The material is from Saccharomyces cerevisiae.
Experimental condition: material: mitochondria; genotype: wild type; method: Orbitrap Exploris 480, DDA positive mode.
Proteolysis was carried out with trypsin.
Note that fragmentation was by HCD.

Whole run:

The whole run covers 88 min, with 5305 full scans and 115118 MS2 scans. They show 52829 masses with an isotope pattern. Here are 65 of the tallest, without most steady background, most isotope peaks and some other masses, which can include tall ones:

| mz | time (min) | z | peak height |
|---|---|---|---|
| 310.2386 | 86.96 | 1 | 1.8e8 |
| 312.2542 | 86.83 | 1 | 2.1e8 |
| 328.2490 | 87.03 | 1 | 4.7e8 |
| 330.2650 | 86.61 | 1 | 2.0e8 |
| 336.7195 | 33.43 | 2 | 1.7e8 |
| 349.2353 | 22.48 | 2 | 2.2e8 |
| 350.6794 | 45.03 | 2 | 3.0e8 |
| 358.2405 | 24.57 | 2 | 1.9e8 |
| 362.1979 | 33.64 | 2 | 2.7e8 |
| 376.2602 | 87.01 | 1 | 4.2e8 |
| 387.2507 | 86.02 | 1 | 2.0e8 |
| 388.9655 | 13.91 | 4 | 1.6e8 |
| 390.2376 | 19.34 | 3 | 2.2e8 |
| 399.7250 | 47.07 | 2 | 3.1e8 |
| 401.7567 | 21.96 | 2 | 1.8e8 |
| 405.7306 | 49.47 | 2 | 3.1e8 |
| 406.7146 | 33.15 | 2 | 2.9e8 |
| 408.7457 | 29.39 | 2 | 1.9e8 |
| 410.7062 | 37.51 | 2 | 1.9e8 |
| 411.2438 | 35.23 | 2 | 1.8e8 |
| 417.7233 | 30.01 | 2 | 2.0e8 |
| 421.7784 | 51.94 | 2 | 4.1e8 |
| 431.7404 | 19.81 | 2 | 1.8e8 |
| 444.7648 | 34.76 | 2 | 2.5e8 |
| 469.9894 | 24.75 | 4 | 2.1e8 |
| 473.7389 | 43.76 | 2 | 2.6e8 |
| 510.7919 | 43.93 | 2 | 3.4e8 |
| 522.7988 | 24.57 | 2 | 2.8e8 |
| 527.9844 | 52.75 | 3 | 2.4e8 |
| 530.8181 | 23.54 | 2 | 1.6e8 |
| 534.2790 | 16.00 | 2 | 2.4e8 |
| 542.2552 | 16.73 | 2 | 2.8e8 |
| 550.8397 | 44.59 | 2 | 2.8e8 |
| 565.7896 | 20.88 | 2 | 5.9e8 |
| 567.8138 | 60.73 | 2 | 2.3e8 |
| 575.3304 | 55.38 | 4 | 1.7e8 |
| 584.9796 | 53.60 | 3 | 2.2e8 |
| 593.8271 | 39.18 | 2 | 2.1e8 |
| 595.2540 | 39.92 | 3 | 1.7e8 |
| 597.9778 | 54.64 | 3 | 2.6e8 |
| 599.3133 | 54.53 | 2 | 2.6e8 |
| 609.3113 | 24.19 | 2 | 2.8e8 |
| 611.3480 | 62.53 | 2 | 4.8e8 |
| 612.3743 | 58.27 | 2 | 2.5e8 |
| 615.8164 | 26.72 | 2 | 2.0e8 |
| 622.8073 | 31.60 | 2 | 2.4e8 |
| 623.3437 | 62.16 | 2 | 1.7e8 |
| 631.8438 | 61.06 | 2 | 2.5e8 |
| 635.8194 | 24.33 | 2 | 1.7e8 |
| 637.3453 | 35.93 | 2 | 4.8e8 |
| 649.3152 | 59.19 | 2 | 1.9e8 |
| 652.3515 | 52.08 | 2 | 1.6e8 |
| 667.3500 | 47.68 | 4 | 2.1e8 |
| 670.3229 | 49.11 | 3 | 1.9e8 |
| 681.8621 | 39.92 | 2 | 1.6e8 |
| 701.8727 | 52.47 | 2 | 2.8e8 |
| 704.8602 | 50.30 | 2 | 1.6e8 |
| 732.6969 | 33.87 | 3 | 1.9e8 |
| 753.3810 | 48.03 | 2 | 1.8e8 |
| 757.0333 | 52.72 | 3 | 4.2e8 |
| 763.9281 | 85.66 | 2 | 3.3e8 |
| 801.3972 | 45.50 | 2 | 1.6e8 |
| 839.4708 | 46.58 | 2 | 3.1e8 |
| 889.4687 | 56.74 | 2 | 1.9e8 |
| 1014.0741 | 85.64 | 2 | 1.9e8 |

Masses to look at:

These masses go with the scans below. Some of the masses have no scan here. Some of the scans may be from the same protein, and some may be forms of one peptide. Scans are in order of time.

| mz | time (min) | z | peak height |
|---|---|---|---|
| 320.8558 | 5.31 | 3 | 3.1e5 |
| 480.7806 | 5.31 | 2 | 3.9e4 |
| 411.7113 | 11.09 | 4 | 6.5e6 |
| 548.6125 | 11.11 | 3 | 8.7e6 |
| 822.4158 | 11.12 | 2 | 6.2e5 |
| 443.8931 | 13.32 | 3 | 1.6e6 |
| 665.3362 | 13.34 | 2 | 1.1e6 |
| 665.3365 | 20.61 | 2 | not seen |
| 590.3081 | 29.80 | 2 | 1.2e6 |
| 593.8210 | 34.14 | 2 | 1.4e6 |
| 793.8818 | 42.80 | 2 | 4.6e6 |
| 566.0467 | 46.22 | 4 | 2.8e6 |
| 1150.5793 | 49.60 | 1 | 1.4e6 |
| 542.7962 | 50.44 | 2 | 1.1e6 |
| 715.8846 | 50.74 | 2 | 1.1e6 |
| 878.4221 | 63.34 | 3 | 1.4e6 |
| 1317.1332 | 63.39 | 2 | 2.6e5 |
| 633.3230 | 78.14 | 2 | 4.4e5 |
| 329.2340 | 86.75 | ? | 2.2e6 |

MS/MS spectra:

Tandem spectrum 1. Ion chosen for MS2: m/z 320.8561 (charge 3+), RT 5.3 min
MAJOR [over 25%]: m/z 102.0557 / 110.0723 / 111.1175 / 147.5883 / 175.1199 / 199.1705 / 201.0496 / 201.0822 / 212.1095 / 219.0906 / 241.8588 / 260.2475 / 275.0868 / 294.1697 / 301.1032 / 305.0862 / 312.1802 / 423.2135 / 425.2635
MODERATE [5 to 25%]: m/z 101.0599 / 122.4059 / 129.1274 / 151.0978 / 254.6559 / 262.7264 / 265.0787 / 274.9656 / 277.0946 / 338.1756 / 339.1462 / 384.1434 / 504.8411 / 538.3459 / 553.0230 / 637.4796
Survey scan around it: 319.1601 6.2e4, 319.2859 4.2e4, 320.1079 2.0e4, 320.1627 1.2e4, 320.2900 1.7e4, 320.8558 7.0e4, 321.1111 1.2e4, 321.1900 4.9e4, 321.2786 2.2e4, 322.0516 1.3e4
Labelled peaks: y1 +R = 175.12; y2 +H = 312.18; y3 +I = 425.26; y4 +L = 538.35; b2 +RH = 294.17; b2^2+ = 147.59; b3 +E = 423.21; b3^2+ = 212.11; Imm-E = 102.06; Imm-H = 110.07
Possible identities:
1. RHELIHR [0.99]
Source protein: Malate dehydrogenase, mitochondrial (MDH1, P17505)

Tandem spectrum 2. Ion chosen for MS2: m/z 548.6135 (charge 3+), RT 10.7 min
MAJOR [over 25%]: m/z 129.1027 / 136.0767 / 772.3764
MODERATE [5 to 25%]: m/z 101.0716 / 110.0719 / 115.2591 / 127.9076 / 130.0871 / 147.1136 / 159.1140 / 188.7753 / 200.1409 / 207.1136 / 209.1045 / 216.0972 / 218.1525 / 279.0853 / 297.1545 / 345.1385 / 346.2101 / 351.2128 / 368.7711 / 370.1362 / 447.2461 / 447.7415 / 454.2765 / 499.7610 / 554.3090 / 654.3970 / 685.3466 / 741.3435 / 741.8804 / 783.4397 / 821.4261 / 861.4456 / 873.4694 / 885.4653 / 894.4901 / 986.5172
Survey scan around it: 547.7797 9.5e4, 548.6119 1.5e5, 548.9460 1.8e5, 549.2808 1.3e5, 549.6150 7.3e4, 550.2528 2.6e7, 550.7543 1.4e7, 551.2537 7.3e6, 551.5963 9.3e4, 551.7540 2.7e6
Labelled peaks: y1 +K = 147.11; y2 +A = 218.15; y4 +AG = 346.21; y6 +AH = 554.31; y7 +M = 685.35; y8 +S = 772.38; y9 +L = 885.47; y10 +T = 986.52; b2 +AK = 200.14; y1-H2O = 129.10; y1-NH3 = 130.09; b3-H2O = 297.15; int AGS = 216.10; Imm-H = 110.07
Possible identities:
1. AKN[Deamidated]GAGSATLSMAHAGAK [0.90]
Source protein: Malate dehydrogenase, mitochondrial (MDH1, P17505)

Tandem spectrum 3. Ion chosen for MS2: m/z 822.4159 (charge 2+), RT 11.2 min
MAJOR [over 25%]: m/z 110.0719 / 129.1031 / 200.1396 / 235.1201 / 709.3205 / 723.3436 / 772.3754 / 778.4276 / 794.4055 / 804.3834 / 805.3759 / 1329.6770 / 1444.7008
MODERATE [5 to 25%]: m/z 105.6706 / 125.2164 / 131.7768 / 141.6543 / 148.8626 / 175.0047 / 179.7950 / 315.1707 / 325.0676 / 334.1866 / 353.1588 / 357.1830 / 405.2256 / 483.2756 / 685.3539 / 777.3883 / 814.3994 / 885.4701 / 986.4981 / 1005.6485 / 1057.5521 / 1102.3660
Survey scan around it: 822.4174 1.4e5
Same neutral mass as scan 2, in a different charge state. The peaks in common include that scan's b2, y7, y8, y9 and y10.
Labelled peaks: y5 = 483.28; y7 +MA = 685.35; y8 +S = 772.38; y9 +L = 885.47; y10 +T = 986.50; y11 +A = 1057.55; y15 = 1329.68; y16 +N[Deamidated] = 1444.70; b2 +AK = 200.14; b3 +N[Deamidated] = 315.17; y1-H2O = 129.10; Imm-H = 110.07
Possible identities:
1. AKN[Deamidated]GAGSATLSMAHAGAK [0.90]
Source protein: Malate dehydrogenase, mitochondrial (MDH1, P17505)

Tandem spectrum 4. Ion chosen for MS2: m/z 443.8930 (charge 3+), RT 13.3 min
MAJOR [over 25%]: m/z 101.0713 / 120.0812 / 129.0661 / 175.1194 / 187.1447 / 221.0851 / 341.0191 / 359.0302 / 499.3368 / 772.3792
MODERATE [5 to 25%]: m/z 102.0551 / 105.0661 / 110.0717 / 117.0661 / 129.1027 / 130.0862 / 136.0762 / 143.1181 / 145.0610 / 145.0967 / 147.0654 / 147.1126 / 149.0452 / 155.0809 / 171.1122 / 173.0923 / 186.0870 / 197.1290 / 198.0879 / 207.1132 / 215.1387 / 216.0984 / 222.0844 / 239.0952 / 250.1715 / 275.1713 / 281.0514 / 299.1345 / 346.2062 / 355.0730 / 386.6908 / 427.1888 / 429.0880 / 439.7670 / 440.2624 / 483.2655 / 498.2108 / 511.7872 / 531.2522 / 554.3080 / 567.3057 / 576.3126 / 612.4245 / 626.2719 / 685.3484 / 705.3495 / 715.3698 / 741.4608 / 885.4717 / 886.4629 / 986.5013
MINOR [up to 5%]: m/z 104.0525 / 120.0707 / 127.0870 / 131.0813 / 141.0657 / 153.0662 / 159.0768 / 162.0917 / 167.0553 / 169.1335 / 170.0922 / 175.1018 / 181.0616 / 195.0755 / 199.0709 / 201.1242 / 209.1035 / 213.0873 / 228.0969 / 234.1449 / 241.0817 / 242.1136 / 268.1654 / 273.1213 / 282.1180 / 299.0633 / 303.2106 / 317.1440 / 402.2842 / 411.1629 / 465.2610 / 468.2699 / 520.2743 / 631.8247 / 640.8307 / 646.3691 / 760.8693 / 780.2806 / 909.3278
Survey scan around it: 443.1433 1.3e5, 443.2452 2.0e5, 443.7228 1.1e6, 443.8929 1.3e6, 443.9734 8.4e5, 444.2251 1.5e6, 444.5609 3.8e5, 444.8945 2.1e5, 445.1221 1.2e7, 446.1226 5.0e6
Relative to scan 3, this peptide measures about 314.16 Da lighter. The peaks in common include scan 3's y5, y7, y8, y9 and y10.
Labelled peaks: y1 +K = 147.11; y3 +GA = 275.17; y4 +A = 346.21; y5 +H = 483.27; y6 +A = 554.31; y7 +M = 685.35; y8 +S = 772.38; y8^2+ = 386.69; y9 +L = 885.47; y10 +T = 986.50; b2 +GA = 129.07; b3 +G = 186.09; b4 +S = 273.12; y1-H2O = 129.10; y1-NH3 = 130.09; y2-NH3 = 201.12; y11-H2O^2+ = 520.27; b6-H2O = 427.19; a2 = 101.07; int AGS-H2O = 198.09; int AGS = 216.10; int GSAT = 317.14; Imm-M = 104.05; Imm-H = 110.07
Possible identities:
1. GAGSATLSMAHAGAK [0.99]
Source protein: Malate dehydrogenase, mitochondrial (MDH1, P17505)

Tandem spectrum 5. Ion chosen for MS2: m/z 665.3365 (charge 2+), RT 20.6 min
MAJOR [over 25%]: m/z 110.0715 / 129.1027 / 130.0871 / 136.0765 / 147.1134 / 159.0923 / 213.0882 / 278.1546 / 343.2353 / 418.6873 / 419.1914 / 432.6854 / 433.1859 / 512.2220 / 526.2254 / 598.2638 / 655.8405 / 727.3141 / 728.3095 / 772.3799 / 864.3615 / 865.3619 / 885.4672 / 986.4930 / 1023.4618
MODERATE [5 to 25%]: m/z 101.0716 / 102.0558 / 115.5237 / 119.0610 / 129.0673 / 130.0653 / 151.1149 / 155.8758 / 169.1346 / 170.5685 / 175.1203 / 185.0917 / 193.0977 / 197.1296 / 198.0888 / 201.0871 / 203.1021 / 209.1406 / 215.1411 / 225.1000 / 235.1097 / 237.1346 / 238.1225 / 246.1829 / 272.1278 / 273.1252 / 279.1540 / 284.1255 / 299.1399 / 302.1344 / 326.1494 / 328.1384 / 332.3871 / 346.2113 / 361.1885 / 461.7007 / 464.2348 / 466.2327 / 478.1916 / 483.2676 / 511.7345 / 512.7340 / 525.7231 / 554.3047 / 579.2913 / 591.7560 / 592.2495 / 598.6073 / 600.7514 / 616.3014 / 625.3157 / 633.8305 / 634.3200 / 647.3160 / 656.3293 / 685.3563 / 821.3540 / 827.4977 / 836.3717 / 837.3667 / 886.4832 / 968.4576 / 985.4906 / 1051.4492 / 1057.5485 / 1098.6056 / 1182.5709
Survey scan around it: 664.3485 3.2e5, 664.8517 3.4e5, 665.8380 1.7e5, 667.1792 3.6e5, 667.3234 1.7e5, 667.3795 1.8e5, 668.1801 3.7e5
The same neutral mass as scan 4, in a different charge state, but 7 min later. Recurring here: that scan's y1, y4, y5, y6, y7, y8, y9 and y10.
Labelled peaks: y1 +K = 147.11; y4 +AGA = 346.21; y5 +H = 483.27; y6 +A = 554.30; y7 +M = 685.36; y8 +S = 772.38; y9 +L = 885.47; y10 +T = 986.49; y11 +A = 1057.55; b2 +GA = 129.07; y1-H2O = 129.10; y1-NH3 = 130.09; y5-NH3 = 466.23; b5-H2O = 326.15; a2 = 101.07; p-H2O^2+ = 656.33; Imm-H = 110.07
Possible identities:
1. GAGSATLSMAHAGAK [0.99]
Source protein: Malate dehydrogenase, mitochondrial (MDH1, P17505)

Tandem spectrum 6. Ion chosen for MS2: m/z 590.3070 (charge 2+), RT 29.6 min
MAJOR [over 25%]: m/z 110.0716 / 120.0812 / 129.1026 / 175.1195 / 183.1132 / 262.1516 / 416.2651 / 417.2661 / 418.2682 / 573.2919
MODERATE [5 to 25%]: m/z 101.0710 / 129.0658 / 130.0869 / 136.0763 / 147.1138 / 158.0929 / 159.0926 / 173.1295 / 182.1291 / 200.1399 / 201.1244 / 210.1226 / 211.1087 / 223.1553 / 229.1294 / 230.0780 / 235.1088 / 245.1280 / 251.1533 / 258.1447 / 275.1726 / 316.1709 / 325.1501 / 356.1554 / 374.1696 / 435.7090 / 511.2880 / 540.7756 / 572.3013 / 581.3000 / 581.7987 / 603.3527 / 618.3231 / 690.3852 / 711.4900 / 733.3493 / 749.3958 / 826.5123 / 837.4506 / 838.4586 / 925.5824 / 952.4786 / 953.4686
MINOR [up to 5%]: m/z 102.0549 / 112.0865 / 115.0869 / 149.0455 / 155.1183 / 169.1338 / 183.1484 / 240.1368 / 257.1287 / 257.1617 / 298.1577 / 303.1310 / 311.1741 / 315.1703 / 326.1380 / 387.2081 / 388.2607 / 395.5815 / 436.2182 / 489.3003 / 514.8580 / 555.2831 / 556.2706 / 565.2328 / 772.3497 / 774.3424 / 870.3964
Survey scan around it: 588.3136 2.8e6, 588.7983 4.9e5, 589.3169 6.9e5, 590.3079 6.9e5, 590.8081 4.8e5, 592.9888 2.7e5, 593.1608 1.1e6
Labelled peaks: y1 +K = 147.11; y2 +Q = 275.17; y3 +L = 388.26; y4 +T = 489.30; y5 +N = 603.35; y6 +S = 690.39; y7 +F = 837.45; y8 +D = 952.48; y1-H2O = 129.10; y1-NH3 = 130.09; y2-H2O = 257.16; y2-NH3 = 258.14; b2-H2O = 210.12; b2-NH3 = 211.11; b3-H2O = 325.15; b3-NH3 = 326.14; b7-H2O = 774.34; a1 = 101.07; a2 = 200.14; a3 = 315.17; p-H2O^2+ = 581.30; p-NH3^2+ = 581.80; int SNT = 303.13; Imm-F = 120.08
Possible identities:
1. QVDFSNTLQK [0.99]
Source protein: 2-isopropylmalate synthase 2, mitochondrial (LEU9, Q12166)

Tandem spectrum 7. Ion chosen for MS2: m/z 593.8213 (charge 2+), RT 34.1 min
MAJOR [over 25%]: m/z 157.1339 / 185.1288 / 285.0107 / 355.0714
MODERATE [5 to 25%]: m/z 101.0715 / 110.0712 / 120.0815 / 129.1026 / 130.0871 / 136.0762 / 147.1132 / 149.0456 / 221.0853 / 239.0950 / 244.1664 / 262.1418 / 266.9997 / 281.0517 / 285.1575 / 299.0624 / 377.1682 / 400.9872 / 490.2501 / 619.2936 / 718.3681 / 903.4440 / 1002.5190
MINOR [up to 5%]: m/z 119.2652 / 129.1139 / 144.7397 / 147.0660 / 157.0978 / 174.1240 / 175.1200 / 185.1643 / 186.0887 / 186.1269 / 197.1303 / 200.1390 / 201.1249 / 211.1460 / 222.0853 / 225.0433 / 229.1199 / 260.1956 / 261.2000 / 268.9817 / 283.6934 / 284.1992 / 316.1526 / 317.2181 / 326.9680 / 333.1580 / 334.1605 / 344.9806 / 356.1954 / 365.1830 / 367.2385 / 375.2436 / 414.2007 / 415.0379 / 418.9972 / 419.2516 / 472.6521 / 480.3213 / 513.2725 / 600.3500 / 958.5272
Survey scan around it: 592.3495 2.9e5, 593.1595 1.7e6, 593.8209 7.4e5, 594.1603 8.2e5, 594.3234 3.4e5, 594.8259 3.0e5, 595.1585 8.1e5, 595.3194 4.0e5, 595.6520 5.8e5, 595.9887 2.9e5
Labelled peaks: y1 +K = 147.11; y2 +D = 262.14; y3 +N[Deamidated] = 377.17; y4 +I = 490.25; y5 +E = 619.29; y6 +V = 718.37; y8 +GQ = 903.44; y9 +V = 1002.52; b2 +AL = 185.13; b3 +V = 284.20; y1-H2O = 129.10; y1-NH3 = 130.09; a2 = 157.13; int VGQ = 285.16; int GQVE = 414.20; Imm-Q = 101.07
Possible identities:
1. ALVGQVEIN[Deamidated]DK [0.99]
Source protein: 2-isopropylmalate synthase 2, mitochondrial (LEU9, Q12166)

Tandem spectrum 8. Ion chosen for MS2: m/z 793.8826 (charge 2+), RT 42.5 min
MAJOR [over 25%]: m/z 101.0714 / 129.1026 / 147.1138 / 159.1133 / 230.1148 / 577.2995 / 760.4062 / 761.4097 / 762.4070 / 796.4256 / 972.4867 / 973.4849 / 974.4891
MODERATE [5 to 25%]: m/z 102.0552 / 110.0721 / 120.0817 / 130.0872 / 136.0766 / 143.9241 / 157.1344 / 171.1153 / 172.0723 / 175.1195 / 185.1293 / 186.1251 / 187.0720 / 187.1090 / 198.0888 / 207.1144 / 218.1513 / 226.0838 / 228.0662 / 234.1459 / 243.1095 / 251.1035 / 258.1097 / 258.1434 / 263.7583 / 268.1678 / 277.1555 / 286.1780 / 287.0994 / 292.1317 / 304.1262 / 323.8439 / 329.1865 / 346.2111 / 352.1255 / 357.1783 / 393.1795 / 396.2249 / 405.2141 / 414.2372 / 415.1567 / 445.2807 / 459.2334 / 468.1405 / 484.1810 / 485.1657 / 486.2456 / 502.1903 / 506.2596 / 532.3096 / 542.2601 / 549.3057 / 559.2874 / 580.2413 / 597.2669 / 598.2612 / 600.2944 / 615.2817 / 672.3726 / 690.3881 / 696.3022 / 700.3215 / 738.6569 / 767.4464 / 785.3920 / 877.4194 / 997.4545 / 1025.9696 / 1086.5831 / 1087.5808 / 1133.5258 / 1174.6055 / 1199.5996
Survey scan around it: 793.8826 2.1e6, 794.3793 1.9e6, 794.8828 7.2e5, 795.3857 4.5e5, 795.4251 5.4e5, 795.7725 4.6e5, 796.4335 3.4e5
Labelled peaks: y1 +K = 147.11; y3 +AQ = 346.21; y4 +V = 445.28; y5 +S = 532.31; y7 +PM = 760.41; y9 +PD = 972.49; b3 +DGN = 287.10; b4 +Q = 415.16; b5 +S = 502.19; b6 +L = 615.28; y1-H2O = 129.10; y1-NH3 = 130.09; y2-NH3 = 258.14; y3-NH3 = 329.19; b5-H2O = 484.18; b5-NH3 = 485.17; b6-H2O = 597.27; Imm-Q = 101.07
Possible identities:
1. DGNQSLPDPMSVAQK [0.99]
Source protein: 2-isopropylmalate synthase 2, mitochondrial (LEU9, Q12166)

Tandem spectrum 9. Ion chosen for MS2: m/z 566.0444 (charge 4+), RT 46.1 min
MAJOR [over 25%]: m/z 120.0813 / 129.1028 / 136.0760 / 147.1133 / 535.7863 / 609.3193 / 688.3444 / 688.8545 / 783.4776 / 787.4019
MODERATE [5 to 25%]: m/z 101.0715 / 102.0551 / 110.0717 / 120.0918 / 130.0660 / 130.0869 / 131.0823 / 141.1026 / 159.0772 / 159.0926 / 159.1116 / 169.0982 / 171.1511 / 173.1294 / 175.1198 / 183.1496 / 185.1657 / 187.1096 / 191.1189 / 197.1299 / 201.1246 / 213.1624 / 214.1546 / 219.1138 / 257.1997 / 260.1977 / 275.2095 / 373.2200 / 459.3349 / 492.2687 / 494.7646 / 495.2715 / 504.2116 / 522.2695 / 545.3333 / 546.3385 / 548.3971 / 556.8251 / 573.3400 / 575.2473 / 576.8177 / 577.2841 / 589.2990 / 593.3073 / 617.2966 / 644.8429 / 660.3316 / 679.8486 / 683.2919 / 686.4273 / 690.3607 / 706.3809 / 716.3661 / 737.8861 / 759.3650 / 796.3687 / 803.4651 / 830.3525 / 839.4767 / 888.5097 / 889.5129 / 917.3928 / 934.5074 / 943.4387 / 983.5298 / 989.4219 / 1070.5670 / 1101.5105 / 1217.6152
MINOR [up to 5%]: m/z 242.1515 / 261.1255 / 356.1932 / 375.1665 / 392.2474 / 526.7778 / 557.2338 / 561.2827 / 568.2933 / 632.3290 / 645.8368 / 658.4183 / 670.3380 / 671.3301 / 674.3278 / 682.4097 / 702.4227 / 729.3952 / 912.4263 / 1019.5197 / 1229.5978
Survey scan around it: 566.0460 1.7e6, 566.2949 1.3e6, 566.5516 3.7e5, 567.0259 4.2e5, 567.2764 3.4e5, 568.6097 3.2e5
Labelled peaks: y1 +K = 147.11; y2 +K = 275.21; y4 +AI = 459.33; y6 +QD = 702.42; y7 +H = 839.48; y9 +GS = 983.53; y9^2+ = 492.27; y10 +S = 1070.57; y10^2+ = 535.79; y11 +F = 1217.62; y11^2+ = 609.32; y12^2+ +A = 644.84; y13^2+ +S = 688.34; y14^2+ +V = 737.89; b2 +AP = 169.10; b6 = 575.25; b8 +LV = 787.40; y1-H2O = 129.10; y1-NH3 = 130.09; y2-H2O = 257.20; y10-H2O^2+ = 526.78; y13-NH3^2+ = 679.85; b6-H2O = 557.23; a2 = 141.10; int SA-CO = 131.08; int SA = 159.08; int VS-CO = 159.11; int LV-CO = 185.17; int VS = 187.11; int AF-CO = 191.12; int LV = 213.16; int AF = 219.11; int PY = 261.13; int PYGG = 375.17; int PYGGE = 504.21; int PYGGEL = 617.30; Imm-Q = 101.07; Imm-E = 102.06; Imm-H = 110.07; Imm-F = 120.08; Imm-Y = 136.08
Possible identities:
1. APYGGELVVSAFSGSHQDAIKK [0.99]
Source protein: 2-isopropylmalate synthase 2, mitochondrial (LEU9, Q12166)

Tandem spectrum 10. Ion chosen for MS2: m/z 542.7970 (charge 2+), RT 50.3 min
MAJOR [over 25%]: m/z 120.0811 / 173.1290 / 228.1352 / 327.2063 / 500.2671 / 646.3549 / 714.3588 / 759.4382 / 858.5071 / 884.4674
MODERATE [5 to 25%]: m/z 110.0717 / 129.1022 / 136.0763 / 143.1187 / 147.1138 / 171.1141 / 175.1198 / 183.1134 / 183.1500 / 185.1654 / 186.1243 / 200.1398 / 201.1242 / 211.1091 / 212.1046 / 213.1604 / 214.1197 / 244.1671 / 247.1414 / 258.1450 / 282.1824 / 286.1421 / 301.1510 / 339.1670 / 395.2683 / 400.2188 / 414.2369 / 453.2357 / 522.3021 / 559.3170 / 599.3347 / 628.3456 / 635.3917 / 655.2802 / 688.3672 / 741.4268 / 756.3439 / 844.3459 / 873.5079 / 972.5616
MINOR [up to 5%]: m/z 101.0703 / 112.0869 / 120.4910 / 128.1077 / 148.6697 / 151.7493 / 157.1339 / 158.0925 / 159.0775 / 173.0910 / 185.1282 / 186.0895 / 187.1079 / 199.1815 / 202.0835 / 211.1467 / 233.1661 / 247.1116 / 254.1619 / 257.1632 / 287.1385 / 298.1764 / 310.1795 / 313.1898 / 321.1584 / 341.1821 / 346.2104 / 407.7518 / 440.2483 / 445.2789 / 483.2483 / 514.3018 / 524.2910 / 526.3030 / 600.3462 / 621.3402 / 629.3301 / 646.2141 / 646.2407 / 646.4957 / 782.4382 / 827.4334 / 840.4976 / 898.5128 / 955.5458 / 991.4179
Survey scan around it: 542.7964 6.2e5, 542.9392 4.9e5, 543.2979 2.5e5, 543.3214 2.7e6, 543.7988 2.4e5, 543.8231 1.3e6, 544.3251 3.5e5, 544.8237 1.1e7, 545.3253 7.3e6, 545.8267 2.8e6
Labelled peaks: y2 +PM = 247.11; y4 +PR = 500.27; y5 +V = 599.33; y6 +D = 714.36; y8 +GL = 884.47; b2 +SL = 201.12; b3 +G = 258.15; b2-H2O = 183.11; a2 = 173.13; Imm-R-NH3 = 112.09
Possible identities:
1. SLGLDVPRPM [0.99]
Source protein: 2-isopropylmalate synthase 2, mitochondrial (LEU9, Q12166)

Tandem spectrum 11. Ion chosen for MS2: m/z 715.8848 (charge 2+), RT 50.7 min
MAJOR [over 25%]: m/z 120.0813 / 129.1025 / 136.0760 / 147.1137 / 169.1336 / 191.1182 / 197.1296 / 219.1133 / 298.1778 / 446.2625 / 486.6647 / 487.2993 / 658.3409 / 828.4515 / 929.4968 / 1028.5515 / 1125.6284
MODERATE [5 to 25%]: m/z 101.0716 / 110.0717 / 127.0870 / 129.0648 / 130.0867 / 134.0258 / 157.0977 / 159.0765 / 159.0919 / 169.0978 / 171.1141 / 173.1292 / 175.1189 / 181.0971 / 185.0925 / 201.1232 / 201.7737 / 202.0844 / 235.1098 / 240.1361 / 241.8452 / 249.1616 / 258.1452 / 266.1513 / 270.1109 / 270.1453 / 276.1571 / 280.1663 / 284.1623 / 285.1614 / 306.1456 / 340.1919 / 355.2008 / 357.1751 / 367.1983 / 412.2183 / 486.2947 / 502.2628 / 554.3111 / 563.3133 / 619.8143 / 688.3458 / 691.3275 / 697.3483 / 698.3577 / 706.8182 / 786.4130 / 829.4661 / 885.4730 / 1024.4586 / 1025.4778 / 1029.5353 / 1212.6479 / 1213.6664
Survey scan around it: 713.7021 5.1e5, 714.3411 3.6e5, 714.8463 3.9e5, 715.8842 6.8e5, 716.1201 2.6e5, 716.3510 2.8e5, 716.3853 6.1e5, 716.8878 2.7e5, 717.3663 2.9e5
Labelled peaks: y1 +K = 147.11; y2 +E = 276.16; y4 +GI = 446.26; y6 +PD = 658.34; y8 +LG = 828.45; y9 +T = 929.50; y10 +V = 1028.55; y11 +P = 1125.63; y11^2+ = 563.31; y12 +S = 1212.65; b2 +FA = 219.11; b3 +S = 306.15; b5 +PV = 502.26; y1-H2O = 129.10; y1-NH3 = 130.09; y2-H2O = 258.15; y7-H2O = 697.35; y11-H2O^2+ = 554.31; a2 = 191.12; int SP-CO = 157.10; int AS = 159.08; int PV-CO = 169.13; int LG = 171.11; int VT-CO = 173.13; int SP = 185.09; int PV = 197.13; int VT = 201.12; int SPV-H2O = 266.15; int GPD = 270.11; int PVT-H2O = 280.17; int SPV = 284.16; int PVT = 298.18; int ASPV = 355.20; Imm-F = 120.08
Possible identities:
1. FASPVTLGPDGIEK [0.99]
Source protein: Malate dehydrogenase, mitochondrial (MDH1, P17505)

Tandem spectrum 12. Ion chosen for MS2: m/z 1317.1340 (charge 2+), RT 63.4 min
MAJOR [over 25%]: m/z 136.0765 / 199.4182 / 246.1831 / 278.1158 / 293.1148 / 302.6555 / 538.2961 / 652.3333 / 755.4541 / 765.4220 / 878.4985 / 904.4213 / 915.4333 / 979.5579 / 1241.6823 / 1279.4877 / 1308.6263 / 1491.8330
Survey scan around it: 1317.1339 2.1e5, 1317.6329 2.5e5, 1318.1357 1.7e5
Labelled peaks: y2 +VK = 246.18; y4 +YE = 538.30; y5 +N = 652.33; y6 +L = 765.42; y7 +L = 878.50; y8 +T = 979.56; y10 +YV = 1241.68; y12 +HI = 1491.83; b10 = 1279.49; p-NH3^2+ = 1308.63; int YN = 278.12; int YE = 293.11; Imm-Y = 136.08
Possible identities:
1. ETYNYNNNEHIYVTLLNYEVK [0.90]
Source protein: 2-isopropylmalate synthase 2, mitochondrial (LEU9, Q12166)

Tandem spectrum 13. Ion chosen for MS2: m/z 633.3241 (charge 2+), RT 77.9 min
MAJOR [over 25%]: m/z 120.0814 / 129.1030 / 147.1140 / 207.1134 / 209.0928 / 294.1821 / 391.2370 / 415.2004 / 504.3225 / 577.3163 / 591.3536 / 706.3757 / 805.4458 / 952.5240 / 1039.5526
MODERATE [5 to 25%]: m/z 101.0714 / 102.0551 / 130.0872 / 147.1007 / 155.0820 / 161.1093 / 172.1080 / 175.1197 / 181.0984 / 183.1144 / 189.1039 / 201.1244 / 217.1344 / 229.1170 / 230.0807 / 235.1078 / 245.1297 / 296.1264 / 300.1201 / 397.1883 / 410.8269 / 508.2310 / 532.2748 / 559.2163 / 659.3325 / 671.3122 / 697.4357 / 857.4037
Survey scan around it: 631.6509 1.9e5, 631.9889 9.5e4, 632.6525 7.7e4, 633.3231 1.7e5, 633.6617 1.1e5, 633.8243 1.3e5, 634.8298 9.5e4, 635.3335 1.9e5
Labelled peaks: y1 +K = 147.11; y2 +F = 294.18; y4 +PL = 504.32; y5 +S = 591.35; y6 +D = 706.38; y7 +V = 805.45; y8 +F = 952.52; y9 +S = 1039.55; y1-H2O = 129.10; y1-NH3 = 130.09; b2-H2O = 209.09; b3-H2O = 296.13; a1 = 102.06; int SF-CO = 207.11; int SF = 235.11; int DSP = 300.12; Imm-F = 120.08
Possible identities:
1. EPSFVDSPLFK [0.99]
Source protein: Malate dehydrogenase, mitochondrial (MDH1, P17505)

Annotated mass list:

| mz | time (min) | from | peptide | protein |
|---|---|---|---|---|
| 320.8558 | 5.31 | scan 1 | RHELIHR | MDH1 |
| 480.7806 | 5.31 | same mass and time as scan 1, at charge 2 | RHELIHR | MDH1 |
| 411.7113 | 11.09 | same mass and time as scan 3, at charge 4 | AKN[Deamidated]GAGSATLSMAHAGAK | MDH1 |
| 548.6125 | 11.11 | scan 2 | AKN[Deamidated]GAGSATLSMAHAGAK | MDH1 |
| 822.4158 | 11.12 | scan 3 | AKN[Deamidated]GAGSATLSMAHAGAK | MDH1 |
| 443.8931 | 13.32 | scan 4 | GAGSATLSMAHAGAK | MDH1 |
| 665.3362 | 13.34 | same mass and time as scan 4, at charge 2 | GAGSATLSMAHAGAK | MDH1 |
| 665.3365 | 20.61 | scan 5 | GAGSATLSMAHAGAK | MDH1 |
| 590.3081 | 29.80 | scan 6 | QVDFSNTLQK | LEU9 |
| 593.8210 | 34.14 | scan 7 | ALVGQVEIN[Deamidated]DK | LEU9 |
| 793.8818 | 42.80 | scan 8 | DGNQSLPDPMSVAQK | LEU9 |
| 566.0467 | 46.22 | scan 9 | APYGGELVVSAFSGSHQDAIKK | LEU9 |
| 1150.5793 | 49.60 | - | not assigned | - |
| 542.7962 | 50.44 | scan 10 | SLGLDVPRPM | LEU9 |
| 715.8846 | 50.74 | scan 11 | FASPVTLGPDGIEK | MDH1 |
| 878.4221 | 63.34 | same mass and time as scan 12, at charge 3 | ETYNYNNNEHIYVTLLNYEVK | LEU9 |
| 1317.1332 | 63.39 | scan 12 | ETYNYNNNEHIYVTLLNYEVK | LEU9 |
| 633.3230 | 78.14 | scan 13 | EPSFVDSPLFK | MDH1 |
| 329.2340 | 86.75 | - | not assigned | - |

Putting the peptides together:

- Scans 1, 2, 3, 4, 5, 11 and 13: 5 peptides of Malate dehydrogenase, mitochondrial (MDH1, P17505). These scans cover residues 217-223, 234-251, 268-278 and 285-298 of its 334 residues.
- Scans 6, 7, 8, 9, 10 and 12: 6 peptides of 2-isopropylmalate synthase 2, mitochondrial (LEU9, Q12166). These scans cover residues 69-83, 353-374, 428-447, 467-487 and 495-505 of its 604 residues.